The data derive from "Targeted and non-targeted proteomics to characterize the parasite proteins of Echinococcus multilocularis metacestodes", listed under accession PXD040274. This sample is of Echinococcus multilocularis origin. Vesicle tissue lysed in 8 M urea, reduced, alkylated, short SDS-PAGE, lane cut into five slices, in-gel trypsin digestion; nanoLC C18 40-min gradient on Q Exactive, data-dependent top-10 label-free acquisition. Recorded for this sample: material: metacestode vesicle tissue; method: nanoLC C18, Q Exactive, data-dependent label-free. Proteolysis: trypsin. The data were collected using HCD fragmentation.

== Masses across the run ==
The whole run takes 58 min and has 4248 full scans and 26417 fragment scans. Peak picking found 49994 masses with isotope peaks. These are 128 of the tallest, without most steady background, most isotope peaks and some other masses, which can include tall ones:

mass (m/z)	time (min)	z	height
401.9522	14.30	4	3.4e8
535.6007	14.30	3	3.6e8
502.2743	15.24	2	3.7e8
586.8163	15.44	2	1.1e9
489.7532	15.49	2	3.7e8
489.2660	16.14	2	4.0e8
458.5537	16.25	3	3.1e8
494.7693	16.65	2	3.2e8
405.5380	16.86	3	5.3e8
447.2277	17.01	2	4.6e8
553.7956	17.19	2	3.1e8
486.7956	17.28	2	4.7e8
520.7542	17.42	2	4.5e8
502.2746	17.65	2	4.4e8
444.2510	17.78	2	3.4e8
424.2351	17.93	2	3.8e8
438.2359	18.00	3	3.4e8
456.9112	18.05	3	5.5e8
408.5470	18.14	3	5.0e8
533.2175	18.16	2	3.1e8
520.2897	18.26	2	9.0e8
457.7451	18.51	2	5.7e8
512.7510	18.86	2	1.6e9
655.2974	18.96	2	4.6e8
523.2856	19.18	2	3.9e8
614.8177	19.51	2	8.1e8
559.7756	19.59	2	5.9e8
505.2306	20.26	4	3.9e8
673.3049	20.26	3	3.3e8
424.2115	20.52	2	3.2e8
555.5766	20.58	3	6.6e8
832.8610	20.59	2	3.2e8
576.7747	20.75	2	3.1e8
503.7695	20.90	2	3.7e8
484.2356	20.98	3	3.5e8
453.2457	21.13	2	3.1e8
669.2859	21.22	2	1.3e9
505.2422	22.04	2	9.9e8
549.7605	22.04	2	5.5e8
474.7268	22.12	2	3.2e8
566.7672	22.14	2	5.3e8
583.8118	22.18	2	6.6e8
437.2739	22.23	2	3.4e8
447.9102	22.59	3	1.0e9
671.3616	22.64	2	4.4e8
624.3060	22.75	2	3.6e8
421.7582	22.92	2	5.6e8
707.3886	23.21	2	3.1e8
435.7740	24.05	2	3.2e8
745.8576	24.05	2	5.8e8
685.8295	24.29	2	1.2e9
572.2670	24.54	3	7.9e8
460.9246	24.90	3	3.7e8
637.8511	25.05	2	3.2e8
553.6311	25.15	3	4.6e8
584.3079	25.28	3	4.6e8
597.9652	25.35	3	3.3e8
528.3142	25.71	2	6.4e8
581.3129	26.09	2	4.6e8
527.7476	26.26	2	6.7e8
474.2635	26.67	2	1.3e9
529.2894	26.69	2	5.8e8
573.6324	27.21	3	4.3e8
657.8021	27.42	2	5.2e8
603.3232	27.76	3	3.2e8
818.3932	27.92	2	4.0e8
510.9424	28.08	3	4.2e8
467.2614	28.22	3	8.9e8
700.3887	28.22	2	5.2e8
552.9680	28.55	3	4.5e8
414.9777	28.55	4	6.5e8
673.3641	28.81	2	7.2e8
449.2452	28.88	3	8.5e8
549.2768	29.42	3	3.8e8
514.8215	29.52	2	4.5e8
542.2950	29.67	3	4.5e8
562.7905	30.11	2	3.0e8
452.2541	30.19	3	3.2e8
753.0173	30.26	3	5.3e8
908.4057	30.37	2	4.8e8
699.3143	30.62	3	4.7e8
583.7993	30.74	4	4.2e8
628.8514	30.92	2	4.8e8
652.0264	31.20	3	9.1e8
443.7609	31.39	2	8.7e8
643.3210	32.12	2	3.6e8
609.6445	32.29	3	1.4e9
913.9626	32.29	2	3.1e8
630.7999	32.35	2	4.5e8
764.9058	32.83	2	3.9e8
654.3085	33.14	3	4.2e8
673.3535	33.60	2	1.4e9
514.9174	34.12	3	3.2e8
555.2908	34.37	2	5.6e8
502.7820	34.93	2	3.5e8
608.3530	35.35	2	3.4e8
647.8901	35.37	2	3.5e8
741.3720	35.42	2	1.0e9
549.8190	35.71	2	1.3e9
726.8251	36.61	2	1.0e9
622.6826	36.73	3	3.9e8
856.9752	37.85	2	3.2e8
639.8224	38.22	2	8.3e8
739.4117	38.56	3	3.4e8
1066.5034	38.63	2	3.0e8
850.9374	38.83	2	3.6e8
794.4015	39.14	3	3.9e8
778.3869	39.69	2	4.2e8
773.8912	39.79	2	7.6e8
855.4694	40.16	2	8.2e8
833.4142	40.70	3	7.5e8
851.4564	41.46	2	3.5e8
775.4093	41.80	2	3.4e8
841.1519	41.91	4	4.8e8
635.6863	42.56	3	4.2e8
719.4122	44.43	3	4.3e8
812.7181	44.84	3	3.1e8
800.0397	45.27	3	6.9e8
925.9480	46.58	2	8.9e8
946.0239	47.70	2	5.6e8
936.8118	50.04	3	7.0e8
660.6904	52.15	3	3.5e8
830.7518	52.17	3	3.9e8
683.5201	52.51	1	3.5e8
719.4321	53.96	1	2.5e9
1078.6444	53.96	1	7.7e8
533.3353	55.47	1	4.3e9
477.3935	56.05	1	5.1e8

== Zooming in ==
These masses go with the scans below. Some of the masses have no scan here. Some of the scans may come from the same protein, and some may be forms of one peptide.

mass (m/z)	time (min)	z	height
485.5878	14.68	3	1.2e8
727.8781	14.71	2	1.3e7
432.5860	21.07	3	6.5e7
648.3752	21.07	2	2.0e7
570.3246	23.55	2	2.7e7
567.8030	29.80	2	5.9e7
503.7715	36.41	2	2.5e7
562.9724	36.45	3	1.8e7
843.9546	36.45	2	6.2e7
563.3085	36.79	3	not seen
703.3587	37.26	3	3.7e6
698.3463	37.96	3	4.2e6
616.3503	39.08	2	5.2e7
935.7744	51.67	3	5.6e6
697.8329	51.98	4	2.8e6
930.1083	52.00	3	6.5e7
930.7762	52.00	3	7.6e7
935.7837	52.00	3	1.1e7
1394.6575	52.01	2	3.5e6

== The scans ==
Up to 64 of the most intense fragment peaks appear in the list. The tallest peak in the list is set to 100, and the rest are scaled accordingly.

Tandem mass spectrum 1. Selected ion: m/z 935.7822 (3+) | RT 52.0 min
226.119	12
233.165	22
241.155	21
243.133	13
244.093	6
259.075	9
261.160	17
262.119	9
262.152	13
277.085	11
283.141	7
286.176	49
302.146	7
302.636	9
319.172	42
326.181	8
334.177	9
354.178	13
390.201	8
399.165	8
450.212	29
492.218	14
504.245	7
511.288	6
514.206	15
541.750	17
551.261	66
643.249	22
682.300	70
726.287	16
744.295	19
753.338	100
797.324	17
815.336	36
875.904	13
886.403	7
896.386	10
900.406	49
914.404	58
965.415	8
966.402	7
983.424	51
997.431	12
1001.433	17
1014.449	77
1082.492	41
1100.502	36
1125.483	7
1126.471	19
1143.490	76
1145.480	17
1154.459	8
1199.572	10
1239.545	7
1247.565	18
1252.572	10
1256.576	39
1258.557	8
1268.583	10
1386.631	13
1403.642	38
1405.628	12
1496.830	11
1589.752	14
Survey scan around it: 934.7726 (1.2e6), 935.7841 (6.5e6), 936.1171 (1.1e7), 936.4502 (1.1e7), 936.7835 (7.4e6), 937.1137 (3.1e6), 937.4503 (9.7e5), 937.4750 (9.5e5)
Annotated peaks: 262.15 -> y2+, 319.17 -> y3+, 450.21 -> y4+, 551.26 -> y5+, 682.30 -> y6+, 753.34 -> y7+, 900.41 -> y8+, 1014.45 -> y9+, 1143.49 -> y10+, 1256.58 -> y11+, 1403.64 -> y12+, 1589.75 -> y14+, 286.18 -> b3+, 302.15 -> y3-NH3+, 997.43 -> y9-NH3+, 1125.48 -> y10-H2O+, 1126.47 -> y10-NH3+, 1239.55 -> y11-NH3+, 233.17 -> int(FL-CO), 243.13 -> int(LE), 244.09 -> int(EN), 261.16 -> int(FL), 262.12 -> int(NF), 334.18 -> int(SVF), 390.20 -> int(FLE), 504.25 -> int(FLEN)
Best candidate: SVVP[Oxidation]GAGAC[Carbamidomethyl]ETAVSVFLENFAMTMGSR isolated at M+1 (prob. 90%)

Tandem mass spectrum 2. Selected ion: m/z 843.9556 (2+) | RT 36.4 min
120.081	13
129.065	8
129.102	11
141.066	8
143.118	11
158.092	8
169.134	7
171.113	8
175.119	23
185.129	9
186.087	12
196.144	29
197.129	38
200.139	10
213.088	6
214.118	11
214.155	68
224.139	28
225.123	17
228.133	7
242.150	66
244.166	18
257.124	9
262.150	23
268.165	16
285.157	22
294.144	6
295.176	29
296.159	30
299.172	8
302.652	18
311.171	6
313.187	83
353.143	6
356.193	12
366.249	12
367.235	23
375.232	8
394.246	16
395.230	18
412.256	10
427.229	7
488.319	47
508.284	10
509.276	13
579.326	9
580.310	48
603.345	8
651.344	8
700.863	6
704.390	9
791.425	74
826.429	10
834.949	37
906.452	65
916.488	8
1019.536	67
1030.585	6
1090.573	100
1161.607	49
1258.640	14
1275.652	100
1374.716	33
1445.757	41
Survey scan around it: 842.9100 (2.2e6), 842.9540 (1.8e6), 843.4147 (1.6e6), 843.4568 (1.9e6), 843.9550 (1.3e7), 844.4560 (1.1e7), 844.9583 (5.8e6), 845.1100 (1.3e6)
Annotated peaks: 175.12 -> y1+, 262.15 -> y2+, 375.23 -> y3+, 488.32 -> y4+, 603.35 -> y5+, 704.39 -> y6+, 791.43 -> y7+, 906.45 -> y8+, 1019.54 -> y9+, 1090.57 -> y10+, 1161.61 -> y11+, 1275.65 -> y12+, 1374.72 -> y13+, 1445.76 -> y14+, 242.15 -> b2+, 313.19 -> b3+, 412.26 -> b4+, 158.09 -> y1-NH3+, 224.14 -> b2-H2O+, 225.12 -> b2-NH3+, 295.18 -> b3-H2O+, 296.16 -> b3-NH3+, 394.25 -> b4-H2O+, 395.23 -> b4-NH3+, 508.28 -> b5-H2O+, 509.28 -> b5-NH3+, 579.33 -> b6-H2O+, 580.31 -> b6-NH3+, 651.34 -> b7-NH3+, 214.16 -> a2+, 834.95 -> p-H2O++, 143.12 -> int(AV-CO), 171.11 -> int(AV), 185.13 -> int(LA), 186.09 -> int(NA), 214.12 -> int(VN), 257.12 -> int(NAA), 285.16 -> int(AVN), 356.19 -> int(AVNA)
Best candidate: QLAVNAALDSTDLISR (prob. 99%)

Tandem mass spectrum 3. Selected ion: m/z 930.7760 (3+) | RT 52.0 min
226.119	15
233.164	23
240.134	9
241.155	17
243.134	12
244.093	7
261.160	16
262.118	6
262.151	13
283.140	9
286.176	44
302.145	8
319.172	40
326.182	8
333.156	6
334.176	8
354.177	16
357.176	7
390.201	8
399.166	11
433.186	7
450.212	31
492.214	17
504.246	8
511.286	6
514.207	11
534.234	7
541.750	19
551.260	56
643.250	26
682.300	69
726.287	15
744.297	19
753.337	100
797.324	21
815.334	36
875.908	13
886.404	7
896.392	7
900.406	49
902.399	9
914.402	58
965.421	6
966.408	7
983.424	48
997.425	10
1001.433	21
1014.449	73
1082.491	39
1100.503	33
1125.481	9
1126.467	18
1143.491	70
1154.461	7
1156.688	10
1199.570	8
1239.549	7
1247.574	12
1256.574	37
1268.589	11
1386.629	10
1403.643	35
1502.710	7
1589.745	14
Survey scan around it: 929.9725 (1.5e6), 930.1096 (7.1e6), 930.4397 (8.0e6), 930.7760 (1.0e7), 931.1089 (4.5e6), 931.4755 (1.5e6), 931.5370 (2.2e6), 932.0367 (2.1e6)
Annotated peaks: 262.15 -> y2+, 319.17 -> y3+, 450.21 -> y4+, 551.26 -> y5+, 682.30 -> y6+, 753.34 -> y7+, 900.41 -> y8+, 1014.45 -> y9+, 1143.49 -> y10+, 1256.57 -> y11+, 1403.64 -> y12+, 1502.71 -> y13+, 1589.75 -> y14+, 286.18 -> b3+, 511.29 -> b6+, 1100.50 -> b12+, 1199.57 -> b13+, 302.15 -> y3-NH3+, 433.19 -> y4-NH3+, 534.23 -> y5-NH3+, 997.43 -> y9-NH3+, 1125.48 -> y10-H2O+, 1126.47 -> y10-NH3+, 1239.55 -> y11-NH3+, 1082.49 -> b12-H2O+, 1268.59 -> b14-H2O+, 226.12 -> int(PGA), 233.16 -> int(FL-CO), 243.13 -> int(LE), 244.09 -> int(EN), 261.16 -> int(FL), 262.12 -> int(NF), 283.14 -> int(PGAG), 333.16 -> int(NFA), 334.18 -> int(SVF), 354.18 -> int(PGAGA), 357.18 -> int(LEN), 390.20 -> int(FLE), 504.25 -> int(FLEN), 514.21 -> int(PGAGAC[Carbamidomethyl])
Best candidate: SVVPGAGAC[Carbamidomethyl]ETAVSVFLENFAMTMGSR isolated at M+2 (prob. 99%)

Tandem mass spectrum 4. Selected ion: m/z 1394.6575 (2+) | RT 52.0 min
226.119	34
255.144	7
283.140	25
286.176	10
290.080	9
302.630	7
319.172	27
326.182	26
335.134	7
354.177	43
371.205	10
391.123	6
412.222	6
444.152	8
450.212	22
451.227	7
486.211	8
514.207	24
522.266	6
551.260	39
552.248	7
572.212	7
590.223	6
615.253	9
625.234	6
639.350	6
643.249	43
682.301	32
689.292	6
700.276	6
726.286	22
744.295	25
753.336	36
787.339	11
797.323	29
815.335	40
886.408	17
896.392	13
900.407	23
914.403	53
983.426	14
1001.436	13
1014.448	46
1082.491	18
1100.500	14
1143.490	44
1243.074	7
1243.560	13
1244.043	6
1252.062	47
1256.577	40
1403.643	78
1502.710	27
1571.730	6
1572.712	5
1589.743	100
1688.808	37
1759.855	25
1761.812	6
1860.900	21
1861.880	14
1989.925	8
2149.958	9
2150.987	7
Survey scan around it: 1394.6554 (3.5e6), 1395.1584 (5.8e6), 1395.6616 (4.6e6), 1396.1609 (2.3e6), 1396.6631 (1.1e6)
Annotated peaks: 319.17 -> y3+, 450.21 -> y4+, 551.26 -> y5+, 682.30 -> y6+, 753.34 -> y7+, 900.41 -> y8+, 1014.45 -> y9+, 1143.49 -> y10+, 1256.58 -> y11+, 1403.64 -> y12+, 1502.71 -> y13+, 1589.74 -> y14+, 1688.81 -> y15+, 1759.86 -> y16+, 1860.90 -> y17+, 1989.93 -> y18+, 2149.96 -> y19+, 1252.06 -> y24++, 286.18 -> b3+, 639.35 -> b8+, 1100.50 -> b12+, 1571.73 -> y14-H2O+, 1572.71 -> y14-NH3+, 1243.07 -> y24-H2O++, 1243.56 -> y24-NH3++, 1082.49 -> b12-H2O+, 226.12 -> int(PGA), 283.14 -> int(PGAG), 290.08 -> int(C[Carbamidomethyl]E), 354.18 -> int(PGAGA), 514.21 -> int(PGAGAC[Carbamidomethyl])
Best candidate: SVVPGAGAC[Carbamidomethyl]ETAVSVFLENFAMTMGSR (prob. 99%)

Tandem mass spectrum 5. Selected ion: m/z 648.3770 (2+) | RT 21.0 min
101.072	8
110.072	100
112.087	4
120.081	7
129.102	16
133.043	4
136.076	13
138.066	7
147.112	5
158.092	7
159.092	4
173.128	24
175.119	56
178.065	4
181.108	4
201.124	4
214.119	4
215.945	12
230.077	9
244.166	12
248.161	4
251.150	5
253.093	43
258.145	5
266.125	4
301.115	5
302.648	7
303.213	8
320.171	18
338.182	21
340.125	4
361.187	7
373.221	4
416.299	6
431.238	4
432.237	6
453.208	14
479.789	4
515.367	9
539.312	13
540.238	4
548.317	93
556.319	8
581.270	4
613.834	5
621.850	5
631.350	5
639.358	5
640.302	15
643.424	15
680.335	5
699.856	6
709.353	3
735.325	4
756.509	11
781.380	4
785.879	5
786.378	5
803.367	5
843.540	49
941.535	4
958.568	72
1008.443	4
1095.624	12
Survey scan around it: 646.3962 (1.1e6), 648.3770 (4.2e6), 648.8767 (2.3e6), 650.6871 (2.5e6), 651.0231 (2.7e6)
Annotated peaks: 175.12 -> y1+, 303.21 -> y2+, 416.30 -> y3+, 515.37 -> y4+, 643.42 -> y5+, 756.51 -> y6+, 843.54 -> y7+, 958.57 -> y8+, 479.79 -> y8++, 1095.62 -> y9+, 548.32 -> y9++, 201.12 -> b2+, 338.18 -> b3+, 453.21 -> b4+, 540.24 -> b5+, 781.38 -> b7+, 158.09 -> y1-NH3+, 941.54 -> y8-NH3+, 539.31 -> y9-H2O++, 320.17 -> b3-H2O+, 173.13 -> a2+, 251.15 -> int(LH), 253.09 -> int(HD), 340.13 -> int(HDS), 101.07 -> imm(Q), 110.07 -> imm(H), 112.09 -> imm(R-NH3)
Best candidate: SLHDSLQVIKR (prob. 99%)

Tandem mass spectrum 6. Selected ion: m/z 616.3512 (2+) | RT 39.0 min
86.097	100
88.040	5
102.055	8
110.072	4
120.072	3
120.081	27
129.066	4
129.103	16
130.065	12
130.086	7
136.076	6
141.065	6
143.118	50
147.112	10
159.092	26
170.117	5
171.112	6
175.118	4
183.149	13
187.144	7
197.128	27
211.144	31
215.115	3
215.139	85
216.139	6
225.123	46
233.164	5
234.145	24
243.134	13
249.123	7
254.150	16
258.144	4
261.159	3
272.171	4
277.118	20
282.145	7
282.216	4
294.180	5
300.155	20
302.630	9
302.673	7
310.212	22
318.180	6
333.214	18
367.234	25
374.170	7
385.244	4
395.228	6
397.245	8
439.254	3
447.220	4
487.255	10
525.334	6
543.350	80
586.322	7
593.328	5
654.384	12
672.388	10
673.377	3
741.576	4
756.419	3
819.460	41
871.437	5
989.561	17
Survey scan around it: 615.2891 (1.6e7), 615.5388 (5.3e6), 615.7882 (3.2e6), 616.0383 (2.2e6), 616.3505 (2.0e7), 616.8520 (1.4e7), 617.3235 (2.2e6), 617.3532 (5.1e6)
Annotated peaks: 147.11 -> y1+, 234.15 -> y2+, 333.21 -> y3+, 543.35 -> y5+, 672.39 -> y6+, 819.46 -> y7+, 989.56 -> y9+, 243.13 -> b2+, 300.16 -> b3+, 129.10 -> y1-H2O+, 130.09 -> y1-NH3+, 525.33 -> y5-H2O+, 654.38 -> y6-H2O+, 225.12 -> b2-H2O+, 282.15 -> b3-H2O+, 395.23 -> b4-H2O+, 102.06 -> a1+, 215.14 -> a2+, 143.12 -> int(LG-CO), 171.11 -> int(LG), 183.15 -> int(PL-CO), 211.14 -> int(PL), 233.16 -> int(IF-CO), 249.12 -> int(FE-CO), 261.16 -> int(IF), 277.12 -> int(FE), 310.21 -> int(PLV), 318.18 -> int(GIF), 374.17 -> int(FEP), 397.25 -> int(PLVS), 439.25 -> int(EPLV), 447.22 -> int(GIFE), 487.26 -> int(IFEP), 86.10 -> imm(L/I), 120.08 -> imm(F)
Best candidate: ELGIFEPLVSK (prob. 99%)

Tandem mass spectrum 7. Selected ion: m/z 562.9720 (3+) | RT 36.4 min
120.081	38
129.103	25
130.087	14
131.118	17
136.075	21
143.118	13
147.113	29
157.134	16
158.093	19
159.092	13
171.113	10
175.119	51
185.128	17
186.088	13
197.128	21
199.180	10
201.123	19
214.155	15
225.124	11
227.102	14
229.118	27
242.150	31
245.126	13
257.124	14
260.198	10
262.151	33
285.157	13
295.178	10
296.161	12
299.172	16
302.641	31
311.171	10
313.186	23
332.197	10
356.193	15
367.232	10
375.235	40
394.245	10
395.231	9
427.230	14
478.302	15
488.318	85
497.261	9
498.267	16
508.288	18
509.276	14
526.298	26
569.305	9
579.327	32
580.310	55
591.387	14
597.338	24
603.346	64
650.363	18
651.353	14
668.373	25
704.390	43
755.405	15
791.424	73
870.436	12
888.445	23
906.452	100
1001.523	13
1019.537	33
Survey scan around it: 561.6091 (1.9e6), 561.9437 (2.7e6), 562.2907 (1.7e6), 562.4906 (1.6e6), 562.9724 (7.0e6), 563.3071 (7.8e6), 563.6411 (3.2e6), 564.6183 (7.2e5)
The same neutral mass as scan 2, at another charge and at about the same time. The peaks in common include that scan's y2+, y3+, y4+, y5+, y6+, y7+, y8+ and y9+.
Annotated peaks: 175.12 -> y1+, 262.15 -> y2+, 375.24 -> y3+, 488.32 -> y4+, 603.35 -> y5+, 704.39 -> y6+, 791.42 -> y7+, 906.45 -> y8+, 1019.54 -> y9+, 242.15 -> b2+, 313.19 -> b3+, 526.30 -> b5+, 597.34 -> b6+, 668.37 -> b7+, 158.09 -> y1-NH3+, 245.13 -> y2-NH3+, 888.45 -> y8-H2O+, 1001.52 -> y9-H2O+, 225.12 -> b2-NH3+, 295.18 -> b3-H2O+, 296.16 -> b3-NH3+, 394.25 -> b4-H2O+, 395.23 -> b4-NH3+, 508.29 -> b5-H2O+, 509.28 -> b5-NH3+, 579.33 -> b6-H2O+, 580.31 -> b6-NH3+, 650.36 -> b7-H2O+, 651.35 -> b7-NH3+, 214.16 -> a2+, 143.12 -> int(AV-CO), 157.13 -> int(LA-CO), 171.11 -> int(AV), 185.13 -> int(LA), 186.09 -> int(NA), 201.12 -> int(IS), 229.12 -> int(LD), 257.12 -> int(NAA), 285.16 -> int(AVN), 356.19 -> int(AVNA)
Best candidate: QLAVNAALDSTDLISR (prob. 99%)

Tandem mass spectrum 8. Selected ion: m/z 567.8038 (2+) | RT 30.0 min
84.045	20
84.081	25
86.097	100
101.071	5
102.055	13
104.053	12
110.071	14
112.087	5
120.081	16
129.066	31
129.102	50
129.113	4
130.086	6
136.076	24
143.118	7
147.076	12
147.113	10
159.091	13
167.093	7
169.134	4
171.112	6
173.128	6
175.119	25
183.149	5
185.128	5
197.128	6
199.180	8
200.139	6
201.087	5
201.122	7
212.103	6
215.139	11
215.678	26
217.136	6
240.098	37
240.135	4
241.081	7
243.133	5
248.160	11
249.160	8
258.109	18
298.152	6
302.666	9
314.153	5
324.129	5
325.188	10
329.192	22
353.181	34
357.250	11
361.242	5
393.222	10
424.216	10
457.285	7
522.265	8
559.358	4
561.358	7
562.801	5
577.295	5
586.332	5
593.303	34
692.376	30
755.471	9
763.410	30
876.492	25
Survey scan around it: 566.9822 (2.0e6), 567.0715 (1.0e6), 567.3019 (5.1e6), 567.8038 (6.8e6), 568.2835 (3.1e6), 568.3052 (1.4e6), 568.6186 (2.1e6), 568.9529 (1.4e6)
Annotated peaks: 175.12 -> y1+, 393.22 -> y3+, 522.27 -> y4+, 593.30 -> y5+, 692.38 -> y6+, 763.41 -> y7+, 876.49 -> y8+, 258.11 -> b2+, 240.10 -> b2-H2O+, 241.08 -> b2-NH3+, 353.18 -> b3-H2O+, 424.22 -> b4-H2O+, 102.06 -> a1+, 143.12 -> int(AV-CO), 171.11 -> int(AV), 185.13 -> int(LA), 201.09 -> int(AE), 84.05 -> imm(E-H2O), 86.10 -> imm(L/I), 101.07 -> imm(Q), 112.09 -> imm(R-NH3), 120.08 -> imm(F), 129.11 -> imm(R)
Best candidate: EQLAVAEFAR isolated at M+1 (prob. 99%)

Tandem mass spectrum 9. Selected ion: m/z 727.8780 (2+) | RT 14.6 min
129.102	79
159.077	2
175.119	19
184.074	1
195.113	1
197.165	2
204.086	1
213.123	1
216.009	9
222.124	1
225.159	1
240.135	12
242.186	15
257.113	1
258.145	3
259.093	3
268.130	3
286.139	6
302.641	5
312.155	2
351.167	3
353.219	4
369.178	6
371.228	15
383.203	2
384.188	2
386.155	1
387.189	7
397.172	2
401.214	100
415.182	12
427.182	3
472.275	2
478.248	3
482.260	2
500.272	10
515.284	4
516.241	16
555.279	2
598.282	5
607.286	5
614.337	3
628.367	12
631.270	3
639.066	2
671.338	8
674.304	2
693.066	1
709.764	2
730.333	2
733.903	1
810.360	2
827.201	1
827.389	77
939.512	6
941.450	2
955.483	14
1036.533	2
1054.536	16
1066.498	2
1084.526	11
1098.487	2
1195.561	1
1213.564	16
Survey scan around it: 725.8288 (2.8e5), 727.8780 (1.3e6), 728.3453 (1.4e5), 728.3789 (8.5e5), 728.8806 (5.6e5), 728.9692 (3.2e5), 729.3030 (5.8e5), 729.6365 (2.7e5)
Annotated peaks: 175.12 -> y1+, 401.21 -> y3+, 516.24 -> y4+, 631.27 -> y5+, 730.33 -> y6+, 827.39 -> y7+, 955.48 -> y8+, 478.25 -> y8++, 1084.53 -> y9+, 1213.56 -> y10+, 607.29 -> y10++, 671.34 -> y11++, 242.19 -> b2+, 371.23 -> b3+, 500.27 -> b4+, 628.37 -> b5+, 939.51 -> b8+, 1054.54 -> b9+, 383.20 -> y3-H2O+, 384.19 -> y3-NH3+, 810.36 -> y7-NH3+, 1195.56 -> y10-H2O+, 598.28 -> y10-H2O++, 225.16 -> b2-NH3+, 353.22 -> b3-H2O+, 482.26 -> b4-H2O+, 1036.53 -> b9-H2O+, 472.28 -> a4+, 240.14 -> int(KE-H2O), 258.15 -> int(KE), 259.09 -> int(EE), 312.16 -> int(PVD), 369.18 -> int(KEE-H2O), 387.19 -> int(KEE), 427.18 -> int(PVDD), 515.28 -> int(KEEK)
Best candidate: LKEEKPVDDPER (prob. 99%)

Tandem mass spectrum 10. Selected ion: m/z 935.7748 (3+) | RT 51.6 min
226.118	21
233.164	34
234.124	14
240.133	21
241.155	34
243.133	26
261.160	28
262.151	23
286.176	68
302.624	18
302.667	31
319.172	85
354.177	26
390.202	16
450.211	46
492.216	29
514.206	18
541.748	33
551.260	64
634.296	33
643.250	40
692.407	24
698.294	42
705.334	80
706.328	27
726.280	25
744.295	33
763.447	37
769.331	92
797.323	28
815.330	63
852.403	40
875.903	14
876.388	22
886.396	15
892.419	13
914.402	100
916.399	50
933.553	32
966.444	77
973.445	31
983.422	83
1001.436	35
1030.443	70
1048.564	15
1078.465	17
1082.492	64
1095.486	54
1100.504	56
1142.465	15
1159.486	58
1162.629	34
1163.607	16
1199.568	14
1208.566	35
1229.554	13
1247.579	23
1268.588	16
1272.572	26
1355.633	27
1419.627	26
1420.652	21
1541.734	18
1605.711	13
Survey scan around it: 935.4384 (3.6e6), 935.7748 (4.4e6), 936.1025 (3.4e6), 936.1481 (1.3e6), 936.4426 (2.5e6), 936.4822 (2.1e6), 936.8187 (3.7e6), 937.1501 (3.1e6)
Annotated peaks: 262.15 -> y2+, 319.17 -> y3+, 450.21 -> y4+, 551.26 -> y5+, 698.29 -> y6+, 769.33 -> y7+, 916.40 -> y8+, 1030.44 -> y9+, 1159.49 -> y10+, 1272.57 -> y11+, 1419.63 -> y12+, 286.18 -> b3+, 1100.50 -> b12+, 1199.57 -> b13+, 634.30 -> y6-CH4SO+, 705.33 -> y7-CH4SO+, 852.40 -> y8-CH4SO+, 966.44 -> y9-CH4SO+, 1095.49 -> y10-CH4SO+, 1142.47 -> y10-NH3+, 1208.57 -> y11-CH4SO+, 1355.63 -> y12-CH4SO+, 1541.73 -> y14-CH4SO+, 1082.49 -> b12-H2O+, 1268.59 -> b14-H2O+, 226.12 -> int(PGA), 354.18 -> int(PGAGA), 390.20 -> int(FLE), 514.21 -> int(PGAGAC[Carbamidomethyl])
Best candidate: SVVPGAGAC[Carbamidomethyl]ETAVSVFLENFAM[Oxidation]TMGSR isolated at M+1 (prob. 99%)

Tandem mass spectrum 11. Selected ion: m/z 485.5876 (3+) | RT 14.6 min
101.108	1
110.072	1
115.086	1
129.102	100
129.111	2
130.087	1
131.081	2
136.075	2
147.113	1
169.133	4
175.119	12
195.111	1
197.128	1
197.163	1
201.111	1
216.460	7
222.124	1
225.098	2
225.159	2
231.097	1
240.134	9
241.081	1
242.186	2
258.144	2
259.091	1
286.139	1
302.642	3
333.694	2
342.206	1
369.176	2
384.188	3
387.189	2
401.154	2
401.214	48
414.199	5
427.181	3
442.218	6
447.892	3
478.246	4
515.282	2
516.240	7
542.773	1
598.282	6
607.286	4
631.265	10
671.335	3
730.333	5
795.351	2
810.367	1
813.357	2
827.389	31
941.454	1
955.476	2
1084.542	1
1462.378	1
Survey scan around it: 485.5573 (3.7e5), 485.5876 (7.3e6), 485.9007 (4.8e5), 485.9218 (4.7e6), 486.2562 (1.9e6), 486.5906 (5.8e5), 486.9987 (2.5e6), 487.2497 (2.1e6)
Same neutral mass as scan 9, at another charge and at about the same time. Recurring here: that scan's y4+, y5+, y6+, y7+, y8+, y8++, y10++ and y11++.
Annotated peaks: 175.12 -> y1+, 401.21 -> y3+, 201.11 -> y3++, 516.24 -> y4+, 631.27 -> y5+, 730.33 -> y6+, 827.39 -> y7+, 414.20 -> y7++, 955.48 -> y8+, 478.25 -> y8++, 607.29 -> y10++, 671.34 -> y11++, 447.89 -> y11+++, 242.19 -> b2+, 384.19 -> y3-NH3+, 810.37 -> y7-NH3+, 598.28 -> y10-H2O++, 225.16 -> b2-NH3+, 169.13 -> int(PV-CO), 197.13 -> int(PV), 231.10 -> int(EE-CO), 240.13 -> int(KE-H2O), 241.08 -> int(EE-H2O), 258.14 -> int(KE), 259.09 -> int(EE), 369.18 -> int(KEE-H2O), 387.19 -> int(KEE), 427.18 -> int(PVDD), 515.28 -> int(KEEK), 101.11 -> imm(K)
Best candidate: LKEEKPVDDPER (prob. 99%)

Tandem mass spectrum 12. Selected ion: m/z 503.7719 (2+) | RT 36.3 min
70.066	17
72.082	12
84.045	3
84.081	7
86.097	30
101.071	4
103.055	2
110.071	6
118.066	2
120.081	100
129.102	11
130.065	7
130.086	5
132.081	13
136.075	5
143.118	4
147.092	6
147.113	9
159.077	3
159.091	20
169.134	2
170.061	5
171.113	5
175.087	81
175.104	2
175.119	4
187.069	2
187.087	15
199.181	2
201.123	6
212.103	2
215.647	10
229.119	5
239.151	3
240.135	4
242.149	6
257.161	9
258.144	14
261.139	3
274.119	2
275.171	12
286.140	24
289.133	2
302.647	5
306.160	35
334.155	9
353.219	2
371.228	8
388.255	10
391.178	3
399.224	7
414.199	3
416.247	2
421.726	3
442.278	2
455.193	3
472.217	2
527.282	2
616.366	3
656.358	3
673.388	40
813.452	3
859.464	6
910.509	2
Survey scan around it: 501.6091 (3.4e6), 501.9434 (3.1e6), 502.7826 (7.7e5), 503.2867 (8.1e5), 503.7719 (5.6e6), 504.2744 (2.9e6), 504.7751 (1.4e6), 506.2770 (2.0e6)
Annotated peaks: 147.11 -> y1+, 275.17 -> y2+, 388.26 -> y3+, 616.37 -> y5+, 673.39 -> y6+, 859.46 -> y7+, 334.16 -> b2+, 391.18 -> b3+, 129.10 -> y1-H2O+, 130.09 -> y1-NH3+, 257.16 -> y2-H2O+, 258.14 -> y2-NH3+, 371.23 -> y3-NH3+, 656.36 -> y6-NH3+, 421.73 -> y7-NH3++, 306.16 -> a2+, 143.12 -> int(GL-CO), 171.11 -> int(GL), 201.12 -> int(LD-CO), 229.12 -> int(LD), 242.15 -> int(LQ), 286.14 -> int(GLD), 399.22 -> int(GLDL), 472.22 -> int(WGLD), 84.05 -> imm(Q-NH3), 84.08 -> imm(K-NH3), 86.10 -> imm(L/I), 101.07 -> imm(Q), 120.08 -> imm(F), 159.09 -> imm(W)
Best candidate: FWGLDLQK (prob. 99%)

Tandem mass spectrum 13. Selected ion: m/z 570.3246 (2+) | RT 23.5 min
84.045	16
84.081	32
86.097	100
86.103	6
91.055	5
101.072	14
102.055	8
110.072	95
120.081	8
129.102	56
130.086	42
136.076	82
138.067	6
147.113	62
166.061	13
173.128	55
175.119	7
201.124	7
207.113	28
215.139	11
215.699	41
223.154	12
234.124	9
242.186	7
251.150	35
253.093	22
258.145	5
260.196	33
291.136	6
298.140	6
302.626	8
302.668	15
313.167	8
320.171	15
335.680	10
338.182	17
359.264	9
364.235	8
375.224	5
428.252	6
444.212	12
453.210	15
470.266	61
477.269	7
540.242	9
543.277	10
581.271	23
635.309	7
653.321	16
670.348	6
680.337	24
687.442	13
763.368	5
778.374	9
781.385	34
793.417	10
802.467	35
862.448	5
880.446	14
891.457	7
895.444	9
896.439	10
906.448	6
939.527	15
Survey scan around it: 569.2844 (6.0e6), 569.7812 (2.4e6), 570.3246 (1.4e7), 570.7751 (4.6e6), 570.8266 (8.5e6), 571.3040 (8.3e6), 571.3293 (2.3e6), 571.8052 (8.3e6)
Against scan 5, this peptide measures about 156.10 Da lighter. Shared peaks include that scan's b2+, b3+, b4+, b5+ and b7+. Shifted by that mass: that scan's y2+ to 147.11 (y1+ here), y3+ to 260.20 (y2+ here), y4+ to 359.26 (y3+ here), y7+ to 687.44 (y6+ here), y8+ to 802.47 (y7+ here).
Annotated peaks: 147.11 -> y1+, 260.20 -> y2+, 359.26 -> y3+, 687.44 -> y6+, 802.47 -> y7+, 939.53 -> y8+, 470.27 -> y8++, 201.12 -> b2+, 338.18 -> b3+, 453.21 -> b4+, 540.24 -> b5+, 653.32 -> b6+, 781.39 -> b7+, 880.45 -> b8+, 129.10 -> y1-H2O+, 130.09 -> y1-NH3+, 242.19 -> y2-H2O+, 320.17 -> b3-H2O+, 635.31 -> b6-H2O+, 763.37 -> b7-H2O+, 862.45 -> b8-H2O+, 173.13 -> a2+, 223.15 -> int(LH-CO), 251.15 -> int(LH), 253.09 -> int(HD), 428.25 -> int(SLQV), 444.21 -> int(DSLQ), 84.05 -> imm(Q-NH3), 84.08 -> imm(K-NH3), 86.10 -> imm(L/I), 101.07 -> imm(Q), 110.07 -> imm(H)
Best candidate: SLHDSLQVIK (prob. 99%)

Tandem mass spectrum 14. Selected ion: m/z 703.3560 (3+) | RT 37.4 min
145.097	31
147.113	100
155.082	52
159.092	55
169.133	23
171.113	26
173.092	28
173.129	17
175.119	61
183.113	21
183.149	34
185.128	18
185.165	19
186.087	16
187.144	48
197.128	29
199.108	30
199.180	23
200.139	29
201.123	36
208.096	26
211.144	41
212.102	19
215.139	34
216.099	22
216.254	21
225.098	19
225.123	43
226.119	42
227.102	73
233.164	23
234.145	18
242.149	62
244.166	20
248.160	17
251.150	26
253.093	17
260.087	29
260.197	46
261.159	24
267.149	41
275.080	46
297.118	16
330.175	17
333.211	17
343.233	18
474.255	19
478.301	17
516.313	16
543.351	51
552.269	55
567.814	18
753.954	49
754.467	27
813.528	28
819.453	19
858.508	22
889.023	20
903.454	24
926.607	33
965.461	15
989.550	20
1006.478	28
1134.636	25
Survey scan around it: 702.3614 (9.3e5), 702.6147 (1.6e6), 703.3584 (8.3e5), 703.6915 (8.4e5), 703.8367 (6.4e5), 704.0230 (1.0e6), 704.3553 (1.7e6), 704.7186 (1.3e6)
Compared with scan 6, the neutral mass is about 876.36 Da heavier. Recurring here: scan 6's y1+, y2+, y3+, y5+, y7+ and y9+.
Annotated peaks: 147.11 -> y1+, 234.15 -> y2+, 333.21 -> y3+, 543.35 -> y5+, 819.45 -> y7+, 989.55 -> y9+, 275.08 -> b2+, 215.14 -> y4-NH3++
Best candidate: NC[Carbamidomethyl]ISNC[Carbamidomethyl]KELGIFEPLVSK (prob. 90%)

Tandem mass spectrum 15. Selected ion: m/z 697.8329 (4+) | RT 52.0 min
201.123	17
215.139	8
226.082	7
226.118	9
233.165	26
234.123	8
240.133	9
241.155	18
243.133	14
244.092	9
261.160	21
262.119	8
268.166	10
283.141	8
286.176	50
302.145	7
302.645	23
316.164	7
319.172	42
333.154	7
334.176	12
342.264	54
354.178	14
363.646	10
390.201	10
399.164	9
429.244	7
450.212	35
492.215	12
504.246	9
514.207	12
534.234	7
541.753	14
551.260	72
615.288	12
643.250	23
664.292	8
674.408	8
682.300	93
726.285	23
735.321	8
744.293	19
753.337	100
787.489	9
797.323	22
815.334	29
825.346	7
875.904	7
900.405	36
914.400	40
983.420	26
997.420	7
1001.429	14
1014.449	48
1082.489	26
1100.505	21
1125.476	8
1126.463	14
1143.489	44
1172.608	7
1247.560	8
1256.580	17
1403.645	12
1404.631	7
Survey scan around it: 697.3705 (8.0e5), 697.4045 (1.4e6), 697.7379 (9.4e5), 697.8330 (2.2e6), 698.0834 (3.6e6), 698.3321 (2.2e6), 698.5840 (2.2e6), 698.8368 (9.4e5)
Same neutral mass as scan 4, at another charge and at about the same time. Recurring here: scan 4's y5+, y6+, y7+, y8+, y9+, y10+, y11+ and y12+.
Annotated peaks: 319.17 -> y3+, 450.21 -> y4+, 551.26 -> y5+, 682.30 -> y6+, 753.34 -> y7+, 900.41 -> y8+, 1014.45 -> y9+, 1143.49 -> y10+, 1256.58 -> y11+, 1403.65 -> y12+, 286.18 -> b3+, 1100.51 -> b12+, 302.15 -> y3-NH3+, 534.23 -> y5-NH3+, 664.29 -> y6-H2O+, 735.32 -> y7-H2O+, 997.42 -> y9-NH3+, 1125.48 -> y10-H2O+, 1126.46 -> y10-NH3+, 268.17 -> b3-H2O+, 1082.49 -> b12-H2O+, 215.14 -> int(LE-CO), 226.08 -> int(EN-H2O), 226.12 -> int(PGA), 233.17 -> int(FL-CO), 234.12 -> int(NF-CO), 243.13 -> int(LE), 244.09 -> int(EN), 261.16 -> int(FL), 262.12 -> int(NF), 283.14 -> int(PGAG), 316.16 -> int(SVF-H2O), 333.15 -> int(NFA), 334.18 -> int(SVF), 354.18 -> int(PGAGA), 390.20 -> int(FLE), 504.25 -> int(FLEN), 514.21 -> int(PGAGAC[Carbamidomethyl])
Best candidate: SVVPGAGAC[Carbamidomethyl]ETAVSVFLENFAMTMGSR (prob. 90%)

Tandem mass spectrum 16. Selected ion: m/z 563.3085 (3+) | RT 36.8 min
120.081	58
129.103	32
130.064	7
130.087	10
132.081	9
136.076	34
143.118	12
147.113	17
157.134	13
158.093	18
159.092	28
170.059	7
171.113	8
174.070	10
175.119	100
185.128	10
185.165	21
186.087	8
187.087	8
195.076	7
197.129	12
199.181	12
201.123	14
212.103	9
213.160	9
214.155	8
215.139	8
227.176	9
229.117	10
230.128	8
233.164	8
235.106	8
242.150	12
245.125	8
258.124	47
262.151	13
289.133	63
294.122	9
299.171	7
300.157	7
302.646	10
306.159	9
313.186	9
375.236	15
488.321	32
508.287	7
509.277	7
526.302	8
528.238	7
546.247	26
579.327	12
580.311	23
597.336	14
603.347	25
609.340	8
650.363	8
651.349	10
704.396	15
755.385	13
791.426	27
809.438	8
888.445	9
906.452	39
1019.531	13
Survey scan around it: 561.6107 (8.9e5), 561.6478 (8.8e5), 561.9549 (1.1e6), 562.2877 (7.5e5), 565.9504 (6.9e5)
Annotated peaks: 175.12 -> y1+, 262.15 -> y2+, 375.24 -> y3+, 488.32 -> y4+, 603.35 -> y5+, 704.40 -> y6+, 791.43 -> y7+, 906.45 -> y8+, 1019.53 -> y9+, 242.15 -> b2+, 313.19 -> b3+, 526.30 -> b5+, 597.34 -> b6+, 158.09 -> y1-NH3+, 245.13 -> y2-NH3+, 888.45 -> y8-H2O+, 508.29 -> b5-H2O+, 509.28 -> b5-NH3+, 579.33 -> b6-H2O+, 580.31 -> b6-NH3+, 650.36 -> b7-H2O+, 651.35 -> b7-NH3+, 214.16 -> a2+, 143.12 -> int(AV-CO), 157.13 -> int(LA-CO), 171.11 -> int(AV), 185.13 -> int(LA), 186.09 -> int(NA), 199.18 -> int(LI-CO), 201.12 -> int(IS), 227.18 -> int(LI), 229.12 -> int(LD), 300.16 -> int(ALD)
Best candidate: QLAVNAALDSTDLISR isolated at M+1 (prob. 99%)

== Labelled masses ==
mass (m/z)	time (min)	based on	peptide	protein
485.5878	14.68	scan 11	LKEEKPVDDPER	T-complex protein 1 subunit alpha (A0A068YEM2)
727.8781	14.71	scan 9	LKEEKPVDDPER	T-complex protein 1 subunit alpha (A0A068YEM2)
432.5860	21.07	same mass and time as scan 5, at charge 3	SLHDSLQVIKR	T-complex protein 1 subunit alpha (A0A068YEM2)
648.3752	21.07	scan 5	SLHDSLQVIKR	T-complex protein 1 subunit alpha (A0A068YEM2)
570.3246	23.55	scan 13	SLHDSLQVIK	T-complex protein 1 subunit alpha (A0A068YEM2)
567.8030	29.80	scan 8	EQLAVAEFAR isolated at M+1	T-complex protein 1 subunit alpha (A0A068YEM2)
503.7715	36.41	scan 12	FWGLDLQK	T-complex protein 1 subunit alpha (A0A068YEM2)
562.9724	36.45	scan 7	QLAVNAALDSTDLISR	T-complex protein 1 subunit alpha (A0A068YEM2)
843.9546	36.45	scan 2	QLAVNAALDSTDLISR	T-complex protein 1 subunit alpha (A0A068YEM2)
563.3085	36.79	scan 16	QLAVNAALDSTDLISR isolated at M+1	T-complex protein 1 subunit alpha (A0A068YEM2)
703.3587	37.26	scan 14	NC[Carbamidomethyl]ISNC[Carbamidomethyl]KELGIFEPLVSK	T-complex protein 1 subunit alpha (A0A068YEM2)
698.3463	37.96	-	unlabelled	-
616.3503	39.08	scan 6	ELGIFEPLVSK	T-complex protein 1 subunit alpha (A0A068YEM2)
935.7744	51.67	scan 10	SVVPGAGAC[Carbamidomethyl]ETAVSVFLENFAM[Oxidation]TMGSR isolated at M+1	T-complex protein 1 subunit alpha (A0A068YEM2)
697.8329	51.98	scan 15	SVVPGAGAC[Carbamidomethyl]ETAVSVFLENFAMTMGSR	T-complex protein 1 subunit alpha (A0A068YEM2)
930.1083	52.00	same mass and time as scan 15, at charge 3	SVVPGAGAC[Carbamidomethyl]ETAVSVFLENFAMTMGSR	T-complex protein 1 subunit alpha (A0A068YEM2)
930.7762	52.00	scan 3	SVVPGAGAC[Carbamidomethyl]ETAVSVFLENFAMTMGSR isolated at M+2	T-complex protein 1 subunit alpha (A0A068YEM2)
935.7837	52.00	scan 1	SVVP[Oxidation]GAGAC[Carbamidomethyl]ETAVSVFLENFAMTMGSR isolated at M+1	T-complex protein 1 subunit alpha (A0A068YEM2)
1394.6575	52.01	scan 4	SVVPGAGAC[Carbamidomethyl]ETAVSVFLENFAMTMGSR	T-complex protein 1 subunit alpha (A0A068YEM2)

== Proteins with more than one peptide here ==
- Scans 1, 2, 3, 4, 5, 6, 7, 8, 9, 10, 11, 12, 13, 14, 15 and 16: 9 peptides of T-complex protein 1 subunit alpha (EmuJ_000826700, A0A068YEM2). These scans cover residues 395-405, 411-447, 455-470, 489-514 and 537-548 of its 548 residues.